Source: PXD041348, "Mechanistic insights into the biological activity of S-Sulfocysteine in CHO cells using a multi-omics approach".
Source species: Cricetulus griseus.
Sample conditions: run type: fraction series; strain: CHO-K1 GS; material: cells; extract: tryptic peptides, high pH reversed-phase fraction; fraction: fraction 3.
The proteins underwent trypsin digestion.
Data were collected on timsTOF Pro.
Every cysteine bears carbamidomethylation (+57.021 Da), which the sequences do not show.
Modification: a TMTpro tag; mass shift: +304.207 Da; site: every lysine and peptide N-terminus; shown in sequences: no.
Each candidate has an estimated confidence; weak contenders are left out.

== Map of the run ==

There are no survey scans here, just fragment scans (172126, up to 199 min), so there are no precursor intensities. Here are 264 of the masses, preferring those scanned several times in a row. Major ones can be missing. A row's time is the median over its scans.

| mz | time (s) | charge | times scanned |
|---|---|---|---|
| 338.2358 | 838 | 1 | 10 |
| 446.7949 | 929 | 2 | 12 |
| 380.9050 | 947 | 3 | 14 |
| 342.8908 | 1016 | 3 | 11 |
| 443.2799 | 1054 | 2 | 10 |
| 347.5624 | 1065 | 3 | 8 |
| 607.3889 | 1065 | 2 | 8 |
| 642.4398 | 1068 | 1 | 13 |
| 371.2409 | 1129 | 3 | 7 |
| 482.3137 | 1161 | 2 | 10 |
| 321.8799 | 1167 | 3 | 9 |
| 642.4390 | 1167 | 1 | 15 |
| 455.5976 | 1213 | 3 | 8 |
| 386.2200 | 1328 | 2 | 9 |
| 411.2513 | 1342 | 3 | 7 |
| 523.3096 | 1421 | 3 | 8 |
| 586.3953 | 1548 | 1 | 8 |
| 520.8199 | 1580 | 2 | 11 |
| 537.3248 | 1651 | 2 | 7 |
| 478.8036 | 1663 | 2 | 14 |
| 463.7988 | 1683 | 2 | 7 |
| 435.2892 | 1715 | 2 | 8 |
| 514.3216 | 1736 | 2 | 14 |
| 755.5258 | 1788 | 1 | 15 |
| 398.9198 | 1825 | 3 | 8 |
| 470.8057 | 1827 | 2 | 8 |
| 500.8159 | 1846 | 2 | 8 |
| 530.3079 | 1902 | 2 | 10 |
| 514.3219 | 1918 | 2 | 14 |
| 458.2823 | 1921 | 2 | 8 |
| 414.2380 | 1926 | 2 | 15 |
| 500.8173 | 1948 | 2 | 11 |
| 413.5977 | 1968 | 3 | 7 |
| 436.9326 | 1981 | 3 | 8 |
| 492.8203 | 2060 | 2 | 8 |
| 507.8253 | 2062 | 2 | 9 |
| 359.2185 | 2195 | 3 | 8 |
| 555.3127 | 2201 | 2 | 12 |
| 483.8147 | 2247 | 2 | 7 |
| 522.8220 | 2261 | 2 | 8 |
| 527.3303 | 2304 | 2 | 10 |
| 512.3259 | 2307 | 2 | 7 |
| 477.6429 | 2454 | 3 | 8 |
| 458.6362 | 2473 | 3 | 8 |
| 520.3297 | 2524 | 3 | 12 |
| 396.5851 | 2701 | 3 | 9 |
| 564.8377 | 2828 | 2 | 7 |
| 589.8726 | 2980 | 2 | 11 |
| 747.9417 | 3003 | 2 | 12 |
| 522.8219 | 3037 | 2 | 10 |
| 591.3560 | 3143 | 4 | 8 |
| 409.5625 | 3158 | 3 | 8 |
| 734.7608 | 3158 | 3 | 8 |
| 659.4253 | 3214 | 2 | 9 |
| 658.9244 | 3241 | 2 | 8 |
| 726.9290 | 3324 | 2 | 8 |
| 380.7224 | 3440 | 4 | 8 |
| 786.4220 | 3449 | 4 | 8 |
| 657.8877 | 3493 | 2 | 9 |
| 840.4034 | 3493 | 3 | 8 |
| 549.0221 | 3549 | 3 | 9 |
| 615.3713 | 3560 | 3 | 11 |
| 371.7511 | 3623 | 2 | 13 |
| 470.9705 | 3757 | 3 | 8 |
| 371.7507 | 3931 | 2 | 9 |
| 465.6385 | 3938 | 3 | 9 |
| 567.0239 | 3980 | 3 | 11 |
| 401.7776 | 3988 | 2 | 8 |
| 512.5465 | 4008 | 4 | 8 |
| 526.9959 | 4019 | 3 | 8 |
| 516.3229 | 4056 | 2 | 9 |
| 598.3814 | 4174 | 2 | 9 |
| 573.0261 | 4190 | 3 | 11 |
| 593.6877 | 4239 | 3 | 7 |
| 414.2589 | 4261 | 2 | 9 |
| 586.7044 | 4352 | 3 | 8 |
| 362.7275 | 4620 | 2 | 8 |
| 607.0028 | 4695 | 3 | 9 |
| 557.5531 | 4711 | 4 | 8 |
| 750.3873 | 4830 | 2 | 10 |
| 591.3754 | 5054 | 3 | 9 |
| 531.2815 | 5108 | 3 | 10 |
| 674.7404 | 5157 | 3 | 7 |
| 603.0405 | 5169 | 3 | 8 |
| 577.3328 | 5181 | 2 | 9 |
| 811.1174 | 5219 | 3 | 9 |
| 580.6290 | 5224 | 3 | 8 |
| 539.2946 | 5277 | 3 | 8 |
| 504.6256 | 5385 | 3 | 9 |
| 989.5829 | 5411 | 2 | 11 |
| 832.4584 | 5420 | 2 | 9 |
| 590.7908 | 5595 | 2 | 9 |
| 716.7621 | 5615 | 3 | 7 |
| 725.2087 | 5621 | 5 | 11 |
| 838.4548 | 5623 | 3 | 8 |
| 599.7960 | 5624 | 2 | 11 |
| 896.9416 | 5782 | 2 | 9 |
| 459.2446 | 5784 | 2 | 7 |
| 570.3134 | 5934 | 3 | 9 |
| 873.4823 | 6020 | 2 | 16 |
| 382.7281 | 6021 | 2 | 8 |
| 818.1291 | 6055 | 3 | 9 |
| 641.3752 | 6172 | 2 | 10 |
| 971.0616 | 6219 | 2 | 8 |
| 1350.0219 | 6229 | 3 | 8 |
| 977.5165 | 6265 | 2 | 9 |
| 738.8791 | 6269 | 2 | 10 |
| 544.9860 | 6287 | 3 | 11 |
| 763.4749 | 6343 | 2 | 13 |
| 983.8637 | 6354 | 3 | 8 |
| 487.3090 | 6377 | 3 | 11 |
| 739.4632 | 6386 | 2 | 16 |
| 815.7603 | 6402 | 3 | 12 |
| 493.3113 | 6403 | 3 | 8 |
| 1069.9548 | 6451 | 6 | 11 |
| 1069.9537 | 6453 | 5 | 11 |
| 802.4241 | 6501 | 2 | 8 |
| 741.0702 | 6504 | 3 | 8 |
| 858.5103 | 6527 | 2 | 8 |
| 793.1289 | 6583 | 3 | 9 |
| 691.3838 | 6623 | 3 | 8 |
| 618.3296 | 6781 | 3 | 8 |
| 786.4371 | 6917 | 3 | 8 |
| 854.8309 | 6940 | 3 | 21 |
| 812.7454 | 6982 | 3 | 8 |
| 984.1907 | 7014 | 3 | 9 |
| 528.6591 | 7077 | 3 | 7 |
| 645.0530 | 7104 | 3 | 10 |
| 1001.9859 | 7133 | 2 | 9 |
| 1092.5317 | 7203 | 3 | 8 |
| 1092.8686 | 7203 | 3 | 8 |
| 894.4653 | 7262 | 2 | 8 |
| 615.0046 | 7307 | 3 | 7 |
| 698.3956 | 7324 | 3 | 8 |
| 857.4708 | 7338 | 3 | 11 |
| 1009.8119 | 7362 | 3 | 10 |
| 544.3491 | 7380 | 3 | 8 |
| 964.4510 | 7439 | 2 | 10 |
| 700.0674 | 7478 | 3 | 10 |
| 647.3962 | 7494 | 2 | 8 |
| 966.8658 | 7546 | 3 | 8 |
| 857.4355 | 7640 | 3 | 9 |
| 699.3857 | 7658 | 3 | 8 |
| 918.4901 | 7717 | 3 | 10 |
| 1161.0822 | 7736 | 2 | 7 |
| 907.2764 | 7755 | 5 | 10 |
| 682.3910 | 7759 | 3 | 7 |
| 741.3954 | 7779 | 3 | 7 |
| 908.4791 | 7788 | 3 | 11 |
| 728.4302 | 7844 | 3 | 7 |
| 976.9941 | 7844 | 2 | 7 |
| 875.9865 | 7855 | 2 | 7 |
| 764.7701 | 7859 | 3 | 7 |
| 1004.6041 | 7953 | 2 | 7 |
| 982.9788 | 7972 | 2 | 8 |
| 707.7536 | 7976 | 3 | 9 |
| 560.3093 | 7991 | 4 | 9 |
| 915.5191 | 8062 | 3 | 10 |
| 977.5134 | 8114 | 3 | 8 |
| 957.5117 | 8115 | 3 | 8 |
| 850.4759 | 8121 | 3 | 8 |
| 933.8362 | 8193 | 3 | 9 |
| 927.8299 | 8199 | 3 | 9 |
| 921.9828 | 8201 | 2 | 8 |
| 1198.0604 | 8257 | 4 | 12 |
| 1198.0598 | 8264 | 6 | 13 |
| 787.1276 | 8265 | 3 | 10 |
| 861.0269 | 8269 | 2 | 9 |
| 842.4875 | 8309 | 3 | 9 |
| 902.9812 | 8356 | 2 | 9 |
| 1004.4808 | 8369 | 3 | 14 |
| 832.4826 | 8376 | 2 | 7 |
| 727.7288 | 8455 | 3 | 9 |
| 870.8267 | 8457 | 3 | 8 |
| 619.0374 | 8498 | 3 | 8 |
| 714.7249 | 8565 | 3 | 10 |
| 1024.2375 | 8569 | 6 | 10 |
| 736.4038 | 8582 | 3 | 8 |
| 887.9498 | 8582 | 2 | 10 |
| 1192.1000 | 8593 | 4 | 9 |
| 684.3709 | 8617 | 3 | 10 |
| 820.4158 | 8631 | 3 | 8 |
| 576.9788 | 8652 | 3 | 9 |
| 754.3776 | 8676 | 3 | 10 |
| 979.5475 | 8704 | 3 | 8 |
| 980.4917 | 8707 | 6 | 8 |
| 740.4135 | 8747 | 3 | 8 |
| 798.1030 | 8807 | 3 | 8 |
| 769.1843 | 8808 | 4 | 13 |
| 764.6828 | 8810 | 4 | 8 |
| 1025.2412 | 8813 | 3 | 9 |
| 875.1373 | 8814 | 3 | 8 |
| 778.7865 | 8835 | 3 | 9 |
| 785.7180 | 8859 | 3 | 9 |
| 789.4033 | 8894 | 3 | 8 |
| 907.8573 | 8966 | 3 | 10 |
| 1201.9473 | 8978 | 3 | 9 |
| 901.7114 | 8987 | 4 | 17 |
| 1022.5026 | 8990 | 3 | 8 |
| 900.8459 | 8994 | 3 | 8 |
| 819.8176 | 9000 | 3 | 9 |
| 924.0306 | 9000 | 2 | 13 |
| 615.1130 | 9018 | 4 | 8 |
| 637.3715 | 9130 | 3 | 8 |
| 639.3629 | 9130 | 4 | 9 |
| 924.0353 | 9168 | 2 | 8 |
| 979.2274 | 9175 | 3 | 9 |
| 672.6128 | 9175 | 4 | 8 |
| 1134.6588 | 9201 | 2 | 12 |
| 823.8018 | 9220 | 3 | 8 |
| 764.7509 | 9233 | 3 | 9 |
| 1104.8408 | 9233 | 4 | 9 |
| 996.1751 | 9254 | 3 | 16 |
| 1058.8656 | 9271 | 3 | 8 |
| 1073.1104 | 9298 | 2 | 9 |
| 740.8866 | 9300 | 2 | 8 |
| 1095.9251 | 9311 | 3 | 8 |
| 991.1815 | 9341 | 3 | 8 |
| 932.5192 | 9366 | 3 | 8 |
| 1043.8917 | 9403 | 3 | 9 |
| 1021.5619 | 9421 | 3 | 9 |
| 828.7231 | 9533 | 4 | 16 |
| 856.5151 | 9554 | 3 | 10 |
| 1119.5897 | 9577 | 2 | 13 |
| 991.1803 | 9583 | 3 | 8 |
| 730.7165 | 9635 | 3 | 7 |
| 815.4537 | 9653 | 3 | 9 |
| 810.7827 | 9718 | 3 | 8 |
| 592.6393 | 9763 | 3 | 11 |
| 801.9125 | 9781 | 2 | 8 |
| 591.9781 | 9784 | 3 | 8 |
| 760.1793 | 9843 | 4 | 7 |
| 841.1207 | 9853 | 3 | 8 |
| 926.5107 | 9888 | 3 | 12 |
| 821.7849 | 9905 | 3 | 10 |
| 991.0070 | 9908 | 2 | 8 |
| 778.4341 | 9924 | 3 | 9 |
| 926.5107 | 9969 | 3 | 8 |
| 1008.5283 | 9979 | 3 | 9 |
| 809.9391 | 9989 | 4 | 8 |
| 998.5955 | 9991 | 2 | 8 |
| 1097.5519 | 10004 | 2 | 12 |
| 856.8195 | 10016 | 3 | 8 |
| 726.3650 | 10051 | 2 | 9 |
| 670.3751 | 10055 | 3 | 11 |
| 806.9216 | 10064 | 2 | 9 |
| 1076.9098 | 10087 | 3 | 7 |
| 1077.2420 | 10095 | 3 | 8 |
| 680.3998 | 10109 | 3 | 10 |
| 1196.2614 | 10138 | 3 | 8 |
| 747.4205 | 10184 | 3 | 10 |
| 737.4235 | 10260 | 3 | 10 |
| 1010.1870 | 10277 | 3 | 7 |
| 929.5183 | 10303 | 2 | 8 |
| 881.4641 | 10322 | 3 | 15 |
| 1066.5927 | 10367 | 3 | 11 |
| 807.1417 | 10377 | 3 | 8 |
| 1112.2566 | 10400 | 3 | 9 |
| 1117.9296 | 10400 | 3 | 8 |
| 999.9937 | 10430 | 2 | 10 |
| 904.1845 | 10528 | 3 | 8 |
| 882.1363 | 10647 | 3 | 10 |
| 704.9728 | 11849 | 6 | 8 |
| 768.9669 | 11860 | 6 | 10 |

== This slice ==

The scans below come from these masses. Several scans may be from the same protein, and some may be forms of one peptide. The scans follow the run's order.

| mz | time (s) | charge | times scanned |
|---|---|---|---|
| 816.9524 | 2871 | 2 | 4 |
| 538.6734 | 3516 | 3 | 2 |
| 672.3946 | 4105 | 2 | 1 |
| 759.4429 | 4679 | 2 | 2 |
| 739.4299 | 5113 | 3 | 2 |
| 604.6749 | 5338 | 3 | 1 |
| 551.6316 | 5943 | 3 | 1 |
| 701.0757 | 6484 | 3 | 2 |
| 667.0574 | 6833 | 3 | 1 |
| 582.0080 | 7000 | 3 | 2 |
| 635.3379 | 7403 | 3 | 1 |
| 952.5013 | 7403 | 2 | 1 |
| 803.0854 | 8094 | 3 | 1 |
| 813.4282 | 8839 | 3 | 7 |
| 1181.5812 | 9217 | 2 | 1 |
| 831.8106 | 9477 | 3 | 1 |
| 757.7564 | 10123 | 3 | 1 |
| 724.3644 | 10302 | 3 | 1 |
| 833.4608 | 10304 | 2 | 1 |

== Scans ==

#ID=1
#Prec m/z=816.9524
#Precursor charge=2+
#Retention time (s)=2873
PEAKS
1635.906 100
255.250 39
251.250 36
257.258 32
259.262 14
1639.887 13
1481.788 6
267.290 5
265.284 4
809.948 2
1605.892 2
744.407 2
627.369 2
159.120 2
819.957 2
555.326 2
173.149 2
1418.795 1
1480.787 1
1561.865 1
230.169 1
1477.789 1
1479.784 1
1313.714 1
Best candidate: unidentified

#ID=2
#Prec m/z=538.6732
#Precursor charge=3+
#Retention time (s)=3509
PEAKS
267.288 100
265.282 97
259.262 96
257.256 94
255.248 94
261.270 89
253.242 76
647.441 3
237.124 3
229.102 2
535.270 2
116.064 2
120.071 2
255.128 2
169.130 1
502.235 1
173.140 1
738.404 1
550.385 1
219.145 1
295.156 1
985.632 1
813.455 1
Best candidate: not identified

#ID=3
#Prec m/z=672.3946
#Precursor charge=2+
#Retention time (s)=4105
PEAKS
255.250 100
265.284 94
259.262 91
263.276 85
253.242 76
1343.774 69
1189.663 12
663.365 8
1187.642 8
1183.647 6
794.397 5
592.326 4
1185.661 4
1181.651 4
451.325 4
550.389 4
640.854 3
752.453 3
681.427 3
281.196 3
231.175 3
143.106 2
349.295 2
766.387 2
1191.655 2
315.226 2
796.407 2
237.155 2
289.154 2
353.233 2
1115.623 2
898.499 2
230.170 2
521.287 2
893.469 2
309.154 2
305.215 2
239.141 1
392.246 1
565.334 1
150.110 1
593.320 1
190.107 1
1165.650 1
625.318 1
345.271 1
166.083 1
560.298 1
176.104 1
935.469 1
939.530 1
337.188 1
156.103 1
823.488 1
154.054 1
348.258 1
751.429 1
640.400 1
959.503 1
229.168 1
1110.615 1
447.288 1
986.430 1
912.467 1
Best candidate: SEAAMVK
Certainty: 0.90
Fragment matches: 305.22 tag ion, 392.25 b1, 451.33 y1, 521.29 b2, 550.39 y2, 592.33 b3, 663.37 b4, 681.43 y3, 752.45 y4, 794.40 b5, 823.49 y5, 893.47 b6, 1343.77 prec

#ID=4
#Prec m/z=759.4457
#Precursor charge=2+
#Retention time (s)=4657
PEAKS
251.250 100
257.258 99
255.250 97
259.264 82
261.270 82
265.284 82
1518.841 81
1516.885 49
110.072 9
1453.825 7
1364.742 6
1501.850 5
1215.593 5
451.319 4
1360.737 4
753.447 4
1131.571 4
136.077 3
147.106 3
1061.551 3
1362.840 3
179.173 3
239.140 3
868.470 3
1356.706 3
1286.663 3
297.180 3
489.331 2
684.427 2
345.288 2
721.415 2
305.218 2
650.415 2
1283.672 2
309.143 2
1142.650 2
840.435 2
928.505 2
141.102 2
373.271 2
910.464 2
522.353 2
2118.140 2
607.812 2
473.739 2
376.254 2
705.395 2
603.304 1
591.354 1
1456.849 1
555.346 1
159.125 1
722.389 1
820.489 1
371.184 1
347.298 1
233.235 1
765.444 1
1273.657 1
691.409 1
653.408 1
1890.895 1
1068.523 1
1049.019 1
Best candidate: ALTYDQAK
Certainty: 0.90
Fragment matches: 136.08 immonium Y, 376.25 b1, 451.32 y1, 489.33 b2, 522.35 y2, 650.42 y3, 753.45 b4, 765.44 y4, 868.47 b5, 928.51 y5, 1142.65 y7

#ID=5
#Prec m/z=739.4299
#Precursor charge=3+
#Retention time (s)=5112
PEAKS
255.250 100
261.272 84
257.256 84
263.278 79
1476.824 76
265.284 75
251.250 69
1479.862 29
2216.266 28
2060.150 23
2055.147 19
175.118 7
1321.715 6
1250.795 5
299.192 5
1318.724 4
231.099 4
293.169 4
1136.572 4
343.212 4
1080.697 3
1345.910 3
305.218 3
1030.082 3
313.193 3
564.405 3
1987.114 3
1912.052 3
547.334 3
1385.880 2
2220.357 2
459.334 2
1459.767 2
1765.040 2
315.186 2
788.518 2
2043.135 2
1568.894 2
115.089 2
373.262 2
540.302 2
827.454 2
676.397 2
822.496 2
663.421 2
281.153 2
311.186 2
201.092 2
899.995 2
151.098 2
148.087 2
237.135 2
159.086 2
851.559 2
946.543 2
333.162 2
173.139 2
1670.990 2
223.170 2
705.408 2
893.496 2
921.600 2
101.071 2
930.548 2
Best candidate: IETKPCGEELK
Certainty: 0.90
Fragment matches: 547.33 b2, 564.41 y2, 822.50 y4, 900.00 y10(2+), 1080.70 b4, 1136.57 y7, 1568.89 y8, 2216.27 prec

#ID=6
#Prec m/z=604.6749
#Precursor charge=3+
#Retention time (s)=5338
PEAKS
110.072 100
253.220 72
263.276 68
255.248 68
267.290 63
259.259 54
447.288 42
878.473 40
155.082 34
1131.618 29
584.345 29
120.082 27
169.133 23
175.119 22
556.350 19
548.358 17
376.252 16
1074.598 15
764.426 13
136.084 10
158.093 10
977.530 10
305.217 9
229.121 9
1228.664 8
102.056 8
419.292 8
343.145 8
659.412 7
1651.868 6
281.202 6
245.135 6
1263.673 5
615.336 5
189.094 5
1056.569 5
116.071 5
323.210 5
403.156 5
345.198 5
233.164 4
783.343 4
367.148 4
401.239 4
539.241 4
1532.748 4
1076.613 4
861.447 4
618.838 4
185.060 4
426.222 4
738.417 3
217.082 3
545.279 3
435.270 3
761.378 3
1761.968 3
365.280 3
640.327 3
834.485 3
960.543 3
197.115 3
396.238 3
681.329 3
Best candidate: AAHPGPVNSELFLR
Certainty: 0.99
Fragment matches: 102.06 immonium E, 110.07 immonium H, 120.08 immonium F, 155.08 internal PG, 158.09 y1-NH3, 175.12 y1, 217.08 internal SE, 376.25 b1, 419.29 a2, 435.27 y3, 447.29 b2, 548.36 y4, 556.35 a3, 584.35 b3, 640.33 internal PVNSEL, 738.42 b5, 764.43 y6, 861.45 y7-NH3, 878.47 y7, 977.53 y8, 1056.57 y9-H2O, 1074.60 y9, 1131.62 y10, 1228.66 y11

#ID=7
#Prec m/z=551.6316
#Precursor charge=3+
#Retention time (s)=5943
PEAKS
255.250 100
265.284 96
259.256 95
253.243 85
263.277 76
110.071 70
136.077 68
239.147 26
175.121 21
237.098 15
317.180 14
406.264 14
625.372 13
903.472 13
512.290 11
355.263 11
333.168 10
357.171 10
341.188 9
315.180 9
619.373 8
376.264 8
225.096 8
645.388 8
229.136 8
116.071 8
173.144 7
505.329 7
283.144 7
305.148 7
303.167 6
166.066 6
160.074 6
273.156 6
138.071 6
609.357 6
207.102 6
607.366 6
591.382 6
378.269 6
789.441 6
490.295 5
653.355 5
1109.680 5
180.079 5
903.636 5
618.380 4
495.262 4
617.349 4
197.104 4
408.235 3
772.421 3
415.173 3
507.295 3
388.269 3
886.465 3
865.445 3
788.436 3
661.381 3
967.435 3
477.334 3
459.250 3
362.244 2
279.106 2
Best candidate: TVNMDYLSHIR
Certainty: 0.99
Fragment matches: 110.07 immonium H, 136.08 immonium Y, 175.12 y1, 378.27 a1, 406.26 b1, 408.24 y3-NH3, 477.33 a2, 495.26 y4-NH3, 505.33 b2, 512.29 y4, 591.38 a3, 607.37 y5-H2O, 619.37 b3, 625.37 y5, 788.44 y6, 865.45 b5, 903.47 y7

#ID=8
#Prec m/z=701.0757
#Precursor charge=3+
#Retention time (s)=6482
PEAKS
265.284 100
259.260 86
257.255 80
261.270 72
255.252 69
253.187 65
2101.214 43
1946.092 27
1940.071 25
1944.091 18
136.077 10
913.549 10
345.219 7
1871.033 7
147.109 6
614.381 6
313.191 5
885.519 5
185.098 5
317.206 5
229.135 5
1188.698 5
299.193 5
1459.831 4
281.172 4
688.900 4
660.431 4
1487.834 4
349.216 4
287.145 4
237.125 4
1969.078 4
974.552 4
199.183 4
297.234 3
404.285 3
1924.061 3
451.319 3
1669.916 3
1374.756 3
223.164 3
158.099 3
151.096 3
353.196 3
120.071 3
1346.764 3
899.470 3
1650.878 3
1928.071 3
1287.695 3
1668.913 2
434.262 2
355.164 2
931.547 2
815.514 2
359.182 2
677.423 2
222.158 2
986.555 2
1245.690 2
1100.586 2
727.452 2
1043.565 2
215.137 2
Best candidate: ELIRDEGVASLYK
Certainty: 0.90
Fragment matches: 136.08 immonium Y, 434.26 b1, 451.32 y1, 614.38 y2, 660.43 b3, 885.52 y5, 913.55 b5-H2O, 931.55 b5, 1043.57 b6-NH3, 1100.59 b7-NH3, 1346.76 a10, 1374.76 b10, 1459.83 a11, 1487.83 b11, 1650.88 b12, 2101.21 prec

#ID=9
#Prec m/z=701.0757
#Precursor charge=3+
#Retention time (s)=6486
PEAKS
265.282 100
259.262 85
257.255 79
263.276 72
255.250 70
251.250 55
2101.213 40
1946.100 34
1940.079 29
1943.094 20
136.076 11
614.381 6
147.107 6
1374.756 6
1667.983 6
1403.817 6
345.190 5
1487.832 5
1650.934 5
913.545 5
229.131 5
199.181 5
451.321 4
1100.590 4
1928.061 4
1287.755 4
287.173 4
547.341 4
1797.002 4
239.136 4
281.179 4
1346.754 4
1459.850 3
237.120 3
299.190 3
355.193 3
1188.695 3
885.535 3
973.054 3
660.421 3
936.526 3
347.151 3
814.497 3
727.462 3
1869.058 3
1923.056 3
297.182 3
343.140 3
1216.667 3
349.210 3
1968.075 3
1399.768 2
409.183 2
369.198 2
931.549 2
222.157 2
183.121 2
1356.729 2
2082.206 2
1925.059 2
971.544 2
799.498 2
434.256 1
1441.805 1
Same precursor as scan 8 and at about the same time. The peaks in common include scan 8's b1, b3, b5, b10, b11, y1, y2 and y5.
Best candidate: ELIRDEGVASLYK
Certainty: 0.90
Fragment matches: 136.08 immonium Y, 434.26 b1, 451.32 y1, 547.34 b2, 614.38 y2, 660.42 b3, 727.46 y3, 799.50 b4-NH3, 814.50 y4, 885.54 y5, 913.55 b5-H2O, 931.55 b5, 1100.59 b7-NH3, 1188.70 a8, 1216.67 b8, 1346.75 a10, 1356.73 b10-H2O, 1374.76 b10, 1441.81 y10, 1459.85 a11, 1487.83 b11, 1667.98 y12, 2101.21 prec

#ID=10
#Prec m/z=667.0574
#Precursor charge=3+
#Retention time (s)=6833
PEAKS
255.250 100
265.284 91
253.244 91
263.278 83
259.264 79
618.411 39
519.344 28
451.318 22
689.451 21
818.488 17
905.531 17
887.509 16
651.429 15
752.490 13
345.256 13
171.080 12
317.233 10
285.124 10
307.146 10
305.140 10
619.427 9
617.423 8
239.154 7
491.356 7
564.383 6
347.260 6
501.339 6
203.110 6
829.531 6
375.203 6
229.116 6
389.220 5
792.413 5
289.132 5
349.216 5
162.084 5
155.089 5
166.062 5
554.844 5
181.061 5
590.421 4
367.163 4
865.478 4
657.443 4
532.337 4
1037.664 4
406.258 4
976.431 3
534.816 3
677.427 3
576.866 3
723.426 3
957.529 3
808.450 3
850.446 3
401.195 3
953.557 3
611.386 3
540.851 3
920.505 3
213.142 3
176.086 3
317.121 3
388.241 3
Best candidate: TIVAESLDNTSIK
Certainty: 0.99
Fragment matches: 406.26 b1, 451.32 y1, 491.36 a2, 501.34 b2-H2O, 519.34 b2, 590.42 a3, 618.41 b3, 651.43 y3, 689.45 b4, 752.49 y4, 818.49 b5, 887.51 b6-H2O, 905.53 b6

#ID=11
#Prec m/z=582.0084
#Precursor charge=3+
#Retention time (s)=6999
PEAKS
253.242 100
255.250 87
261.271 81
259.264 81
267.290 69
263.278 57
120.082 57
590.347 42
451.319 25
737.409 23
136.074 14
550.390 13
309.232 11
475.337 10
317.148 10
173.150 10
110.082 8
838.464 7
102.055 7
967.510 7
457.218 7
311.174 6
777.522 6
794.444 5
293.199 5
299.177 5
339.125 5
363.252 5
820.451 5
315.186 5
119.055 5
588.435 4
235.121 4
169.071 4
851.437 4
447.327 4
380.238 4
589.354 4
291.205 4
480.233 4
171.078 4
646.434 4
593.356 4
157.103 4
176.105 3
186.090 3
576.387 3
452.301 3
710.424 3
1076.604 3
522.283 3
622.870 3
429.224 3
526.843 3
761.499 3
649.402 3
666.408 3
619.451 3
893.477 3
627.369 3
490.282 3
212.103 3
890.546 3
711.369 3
Best candidate: GLDFTEQVVK
Certainty: 0.98
Fragment matches: 102.06 immonium E, 120.08 immonium F, 447.33 a2, 451.32 y1, 550.39 y2, 590.35 b3, 737.41 b4, 777.52 y4, 820.45 b5-H2O, 838.46 b5, 967.51 b6

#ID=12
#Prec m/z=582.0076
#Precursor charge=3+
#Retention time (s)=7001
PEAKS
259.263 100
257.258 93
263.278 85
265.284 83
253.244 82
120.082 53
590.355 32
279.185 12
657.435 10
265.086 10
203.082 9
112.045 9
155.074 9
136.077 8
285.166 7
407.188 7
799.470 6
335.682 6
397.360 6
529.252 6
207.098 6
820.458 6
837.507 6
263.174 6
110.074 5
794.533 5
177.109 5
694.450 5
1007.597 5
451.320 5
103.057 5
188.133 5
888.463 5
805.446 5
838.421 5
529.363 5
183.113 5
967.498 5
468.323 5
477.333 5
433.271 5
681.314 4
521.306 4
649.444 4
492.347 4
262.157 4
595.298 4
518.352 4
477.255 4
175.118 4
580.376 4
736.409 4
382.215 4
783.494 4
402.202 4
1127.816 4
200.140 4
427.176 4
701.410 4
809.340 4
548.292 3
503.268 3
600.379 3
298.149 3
Same precursor as scan 11 and at about the same time. Recurring here: that scan's b3, b6 and y1.
Best candidate: GLDFTEQVVK
Certainty: 0.90
Fragment matches: 120.08 immonium F, 451.32 y1, 590.36 b3, 649.44 y3, 820.46 b5-H2O, 967.50 b6, 1007.60 y6

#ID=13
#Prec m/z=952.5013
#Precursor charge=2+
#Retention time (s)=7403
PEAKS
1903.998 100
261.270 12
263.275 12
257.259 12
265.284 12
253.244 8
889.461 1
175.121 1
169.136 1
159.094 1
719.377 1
Best candidate: LDCPVVGWQQELR
Certainty: 0.60
Fragment matches: 159.09 immonium W, 175.12 y1, 889.46 b5, 1904.00 prec

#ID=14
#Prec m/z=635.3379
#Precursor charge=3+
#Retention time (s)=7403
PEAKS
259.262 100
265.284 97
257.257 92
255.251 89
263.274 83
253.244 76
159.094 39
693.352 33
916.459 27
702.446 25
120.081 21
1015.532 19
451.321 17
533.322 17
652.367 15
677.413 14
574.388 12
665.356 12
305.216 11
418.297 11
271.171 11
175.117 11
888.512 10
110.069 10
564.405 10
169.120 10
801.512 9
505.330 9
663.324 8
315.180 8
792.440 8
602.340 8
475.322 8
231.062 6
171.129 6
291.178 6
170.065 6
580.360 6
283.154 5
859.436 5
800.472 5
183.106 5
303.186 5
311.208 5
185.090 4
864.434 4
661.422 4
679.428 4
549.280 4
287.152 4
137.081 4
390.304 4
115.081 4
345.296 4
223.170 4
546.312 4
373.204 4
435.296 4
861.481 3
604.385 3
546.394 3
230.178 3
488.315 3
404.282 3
Best candidate: LDCPVVGWQQELR
Certainty: 0.99
Fragment matches: 175.12 y1, 390.30 a1, 418.30 b1, 505.33 a2, 533.32 b2, 665.36 a3, 693.35 b3, 859.44 y6, 916.46 y7, 1015.53 y8
Probable co-eluting peptide: LGVQVVITDPEK (3+), giving 574.39 b3, 580.36 y2, 677.41 y3, 702.45 b4, 792.44 y4, 801.51 b5

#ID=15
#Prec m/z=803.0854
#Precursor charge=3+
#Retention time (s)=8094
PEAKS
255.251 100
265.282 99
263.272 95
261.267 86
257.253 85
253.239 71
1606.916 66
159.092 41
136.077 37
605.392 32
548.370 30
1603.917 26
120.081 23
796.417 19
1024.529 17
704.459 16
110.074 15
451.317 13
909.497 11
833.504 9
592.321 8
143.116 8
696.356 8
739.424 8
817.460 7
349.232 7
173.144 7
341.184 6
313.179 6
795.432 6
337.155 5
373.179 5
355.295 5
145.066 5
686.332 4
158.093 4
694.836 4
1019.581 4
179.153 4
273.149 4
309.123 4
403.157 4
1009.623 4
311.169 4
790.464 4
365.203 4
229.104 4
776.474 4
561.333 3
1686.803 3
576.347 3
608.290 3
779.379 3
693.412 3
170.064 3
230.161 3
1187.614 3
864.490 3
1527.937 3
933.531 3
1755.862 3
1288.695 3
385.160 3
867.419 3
Best candidate: GTEFGIDYNSWEVGPK
Certainty: 0.99
Fragment matches: 120.08 immonium F, 136.08 immonium Y, 159.09 immonium W, 403.16 internal SWE, 451.32 y1, 548.37 y2, 592.32 b3, 605.39 y3, 704.46 y4, 796.42 b5, 833.50 y5, 909.50 b6, 1019.58 y6, 1024.53 b7

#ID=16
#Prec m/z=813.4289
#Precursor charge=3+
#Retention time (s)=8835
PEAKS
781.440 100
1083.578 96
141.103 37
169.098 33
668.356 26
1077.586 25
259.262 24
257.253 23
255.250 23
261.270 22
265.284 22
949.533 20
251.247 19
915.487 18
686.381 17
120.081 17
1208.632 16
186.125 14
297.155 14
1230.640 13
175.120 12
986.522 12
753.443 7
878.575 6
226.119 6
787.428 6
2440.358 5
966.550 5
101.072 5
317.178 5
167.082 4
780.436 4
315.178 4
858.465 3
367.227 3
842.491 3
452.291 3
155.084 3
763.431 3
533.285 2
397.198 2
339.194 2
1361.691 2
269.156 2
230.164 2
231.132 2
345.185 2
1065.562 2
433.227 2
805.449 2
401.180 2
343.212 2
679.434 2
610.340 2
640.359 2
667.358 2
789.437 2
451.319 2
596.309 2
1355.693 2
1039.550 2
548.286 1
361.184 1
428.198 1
Best candidate: FSELPAQMFPAGATPAEITR
Certainty: 0.99
Fragment matches: 101.07 immonium Q, 120.08 immonium F, 141.10 internal PA-CO, 169.10 internal PA, 175.12 y1, 186.13 y3-H2O(2+), 226.12 internal PAG, 297.16 internal PAQ, 428.20 internal PAQM, 533.29 y11-H2O(2+), 640.36 a3, 668.36 b3, 686.38 y6, 753.44 a4, 763.43 b4-H2O, 781.44 b4, 787.43 y7, 858.47 y8, 915.49 y9, 949.53 b6, 986.52 y10, 1065.56 y11-H2O, 1077.59 b7, 1083.58 y11, 1208.63 b8, 1230.64 y12, 1355.69 b9, 1361.69 y13

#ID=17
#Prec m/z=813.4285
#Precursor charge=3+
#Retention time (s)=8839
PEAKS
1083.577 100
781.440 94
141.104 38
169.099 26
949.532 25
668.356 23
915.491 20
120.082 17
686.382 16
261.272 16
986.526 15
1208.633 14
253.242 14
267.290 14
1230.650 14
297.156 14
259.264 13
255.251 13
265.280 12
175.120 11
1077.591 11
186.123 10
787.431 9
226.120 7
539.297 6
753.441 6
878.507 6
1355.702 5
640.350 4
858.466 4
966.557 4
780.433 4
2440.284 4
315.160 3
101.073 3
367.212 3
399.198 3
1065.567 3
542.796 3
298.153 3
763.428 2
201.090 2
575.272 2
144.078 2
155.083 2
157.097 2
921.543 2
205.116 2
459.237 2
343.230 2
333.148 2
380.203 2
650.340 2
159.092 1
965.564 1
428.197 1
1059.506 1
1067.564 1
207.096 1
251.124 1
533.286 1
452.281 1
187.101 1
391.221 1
Same precursor as scan 16 and at about the same time. The peaks in common include scan 16's y1, y6, y7, y8, y9, y10, y11 and y12.
Best candidate: FSELPAQMFPAGATPAEITR
Certainty: 0.99
Fragment matches: 120.08 immonium F, 141.10 internal PA-CO, 169.10 internal PA, 175.12 y1, 186.12 y3-H2O(2+), 226.12 internal PAG, 297.16 internal PAQ, 428.20 internal PAQM, 452.28 b1, 533.29 y11-H2O(2+), 650.34 b3-H2O, 668.36 b3, 686.38 y6, 763.43 b4-H2O, 781.44 b4, 787.43 y7, 858.47 y8, 915.49 y9, 921.54 a6, 949.53 b6, 986.53 y10, 1065.57 y11-H2O, 1077.59 b7, 1083.58 y11, 1208.63 b8, 1230.65 y12, 1355.70 b9

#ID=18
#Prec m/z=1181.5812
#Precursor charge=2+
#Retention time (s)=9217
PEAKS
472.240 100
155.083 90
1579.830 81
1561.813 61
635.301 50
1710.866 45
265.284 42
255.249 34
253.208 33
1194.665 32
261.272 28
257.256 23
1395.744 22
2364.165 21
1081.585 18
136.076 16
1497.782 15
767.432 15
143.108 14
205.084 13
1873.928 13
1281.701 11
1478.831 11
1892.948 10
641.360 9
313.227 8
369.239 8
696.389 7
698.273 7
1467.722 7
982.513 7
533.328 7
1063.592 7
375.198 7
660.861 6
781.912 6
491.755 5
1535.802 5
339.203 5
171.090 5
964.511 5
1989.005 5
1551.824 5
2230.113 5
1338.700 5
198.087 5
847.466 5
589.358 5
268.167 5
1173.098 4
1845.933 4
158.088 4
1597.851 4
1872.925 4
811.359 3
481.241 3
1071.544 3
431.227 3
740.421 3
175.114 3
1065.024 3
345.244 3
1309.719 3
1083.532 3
Best candidate: none found

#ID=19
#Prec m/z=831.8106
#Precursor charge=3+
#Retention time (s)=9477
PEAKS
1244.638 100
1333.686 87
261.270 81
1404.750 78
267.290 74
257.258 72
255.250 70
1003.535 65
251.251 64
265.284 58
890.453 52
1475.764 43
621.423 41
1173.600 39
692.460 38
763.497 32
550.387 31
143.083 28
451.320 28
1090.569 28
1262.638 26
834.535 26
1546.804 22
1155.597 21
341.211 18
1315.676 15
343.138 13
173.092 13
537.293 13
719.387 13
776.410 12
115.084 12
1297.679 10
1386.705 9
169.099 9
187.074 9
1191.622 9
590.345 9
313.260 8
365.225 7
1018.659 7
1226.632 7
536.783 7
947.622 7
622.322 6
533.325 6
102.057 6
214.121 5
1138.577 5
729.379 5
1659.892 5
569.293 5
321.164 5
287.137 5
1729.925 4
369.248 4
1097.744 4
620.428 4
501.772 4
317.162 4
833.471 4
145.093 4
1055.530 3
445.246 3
Best candidate: DIGEGNLSTAAAAALAAAAVK
Certainty: 0.99
Fragment matches: 143.08 internal AA, 173.09 internal TA, 451.32 y1, 533.33 b2, 550.39 y2, 590.35 b3, 621.42 y3, 692.46 y4, 719.39 b4, 763.50 y5, 776.41 b5, 834.54 y6, 890.45 b6, 947.62 y7, 1003.54 b7, 1018.66 y8, 1090.57 b8, 1173.60 b9-H2O, 1191.62 b9, 1244.64 b10-H2O, 1262.64 b10, 1315.68 b11-H2O, 1333.69 b11, 1386.71 b12-H2O, 1475.76 b13, 1546.80 b14, 1659.89 b15

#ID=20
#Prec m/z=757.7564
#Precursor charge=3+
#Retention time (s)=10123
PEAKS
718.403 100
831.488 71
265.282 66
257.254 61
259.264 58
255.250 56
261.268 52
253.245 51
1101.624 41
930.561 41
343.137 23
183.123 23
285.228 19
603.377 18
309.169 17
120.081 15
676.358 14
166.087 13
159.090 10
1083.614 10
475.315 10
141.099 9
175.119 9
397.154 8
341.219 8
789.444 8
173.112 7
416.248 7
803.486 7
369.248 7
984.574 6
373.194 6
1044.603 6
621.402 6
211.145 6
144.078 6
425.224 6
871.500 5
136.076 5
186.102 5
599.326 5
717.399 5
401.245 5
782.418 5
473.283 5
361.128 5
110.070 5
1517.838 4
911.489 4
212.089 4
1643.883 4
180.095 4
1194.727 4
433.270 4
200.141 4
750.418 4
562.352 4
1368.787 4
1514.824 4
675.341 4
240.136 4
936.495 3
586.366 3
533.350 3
Best candidate: QQDLCQPLLDAVLANIR
Certainty: 0.90
Fragment matches: 175.12 y1, 433.27 b1, 473.28 y4, 586.37 y5, 676.36 b3, 789.44 b4, 871.50 y8, 911.49 y16-NH3(2+), 984.57 y9, 1194.73 y11

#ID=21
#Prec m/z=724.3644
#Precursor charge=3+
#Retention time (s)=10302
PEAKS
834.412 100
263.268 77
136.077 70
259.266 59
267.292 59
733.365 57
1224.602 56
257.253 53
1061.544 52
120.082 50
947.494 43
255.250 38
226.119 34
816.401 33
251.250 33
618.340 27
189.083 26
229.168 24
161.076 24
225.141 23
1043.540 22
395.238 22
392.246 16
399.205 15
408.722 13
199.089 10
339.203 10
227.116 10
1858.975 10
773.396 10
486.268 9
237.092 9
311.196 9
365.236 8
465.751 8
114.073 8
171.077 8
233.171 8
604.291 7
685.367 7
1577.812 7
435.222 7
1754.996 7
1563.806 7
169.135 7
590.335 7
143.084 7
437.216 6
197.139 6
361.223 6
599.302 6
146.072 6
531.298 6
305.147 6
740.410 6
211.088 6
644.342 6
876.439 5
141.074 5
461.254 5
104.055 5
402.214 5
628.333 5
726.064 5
Best candidate: SPEDTLNYPQLFAAGML
Certainty: 0.65
Fragment matches: 120.08 immonium F, 136.08 immonium Y, 226.12 internal PQ, 339.20 internal PQL, 392.25 b1, 486.27 internal PQLF, 618.34 b3, 733.37 b4, 816.40 b5-H2O, 834.41 b5, 947.49 b6, 1061.54 b7, 1224.60 b8

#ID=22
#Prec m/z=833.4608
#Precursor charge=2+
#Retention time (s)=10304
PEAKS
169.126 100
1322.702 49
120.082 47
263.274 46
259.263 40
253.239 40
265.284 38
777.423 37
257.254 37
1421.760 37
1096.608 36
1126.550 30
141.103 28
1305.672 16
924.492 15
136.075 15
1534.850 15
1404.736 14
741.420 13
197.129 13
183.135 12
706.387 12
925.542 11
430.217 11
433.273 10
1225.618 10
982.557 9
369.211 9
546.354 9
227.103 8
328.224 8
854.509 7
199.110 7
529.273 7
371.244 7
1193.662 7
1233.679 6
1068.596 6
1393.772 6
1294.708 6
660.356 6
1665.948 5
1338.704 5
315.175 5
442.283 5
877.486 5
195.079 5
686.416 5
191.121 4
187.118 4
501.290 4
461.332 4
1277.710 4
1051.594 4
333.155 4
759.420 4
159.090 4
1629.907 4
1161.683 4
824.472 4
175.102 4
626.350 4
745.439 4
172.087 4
Best candidate: QICAFSDVLPVL
Certainty: 0.99
Fragment matches: 120.08 immonium F, 328.22 y3, 433.27 b1, 546.35 b2, 706.39 b3, 759.42 b4-H2O, 777.42 b4, 924.49 b5, 1126.55 b7, 1225.62 b8, 1338.70 b9

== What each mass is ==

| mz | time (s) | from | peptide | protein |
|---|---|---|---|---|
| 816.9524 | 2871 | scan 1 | not assigned | - |
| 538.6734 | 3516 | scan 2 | not assigned | - |
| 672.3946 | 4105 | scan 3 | SEAAMVK | Aar2 |
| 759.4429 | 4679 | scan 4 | ALTYDQAK | Rfc1 |
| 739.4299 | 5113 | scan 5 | IETKPCGEELK | Rcl1 |
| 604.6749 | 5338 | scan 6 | AAHPGPVNSELFLR | Dhrs13 |
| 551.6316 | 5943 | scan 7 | TVNMDYLSHIR | Rfc1 |
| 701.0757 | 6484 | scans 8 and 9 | ELIRDEGVASLYK | Slc25a20 |
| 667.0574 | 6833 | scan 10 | TIVAESLDNTSIK | Rfc1 |
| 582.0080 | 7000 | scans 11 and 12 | GLDFTEQVVK | Rfc1 |
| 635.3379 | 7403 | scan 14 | LDCPVVGWQQELR | Dhrs13 |
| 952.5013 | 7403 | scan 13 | LDCPVVGWQQELR (uncertain) | Dhrs13, if the peptide is right |
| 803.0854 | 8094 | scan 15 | GTEFGIDYNSWEVGPK | Aar2 |
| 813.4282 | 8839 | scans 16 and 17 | FSELPAQMFPAGATPAEITR | Aar2 |
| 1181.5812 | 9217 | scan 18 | not assigned | - |
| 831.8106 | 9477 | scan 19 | DIGEGNLSTAAAAALAAAAVK | Smarcc2 |
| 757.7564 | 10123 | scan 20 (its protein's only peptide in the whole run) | QQDLCQPLLDAVLANIR | Med15 (rests on one peptide) |
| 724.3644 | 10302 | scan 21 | SPEDTLNYPQLFAAGML (uncertain) | Slc25a20, if the peptide is right |
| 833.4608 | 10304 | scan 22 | QICAFSDVLPVL | Aar2 |

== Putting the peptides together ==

- Scans 3, 15, 16, 17 and 22: 4 peptides of Protein AAR2 homolog (Aar2, G3GXV6). These scans cover residues 29-44, 154-165, 208-227 and 284-290 of its 384 residues.
- Scans 4, 7, 10, 11 and 12: 4 peptides of Replication factor C subunit 1 (Rfc1, A0A9J7F3Q5). These scans cover residues 564-573, 700-712, 836-843 and 1002-1012 of its 1157 residues.
- Scans 6 and 14: 2 peptides of Dehydrogenase/reductase SDR family member 13 (Dhrs13, A0A9J7GD64). These scans cover residues 183-195 and 224-237 of its 377 residues. Scan 13 may belong here too.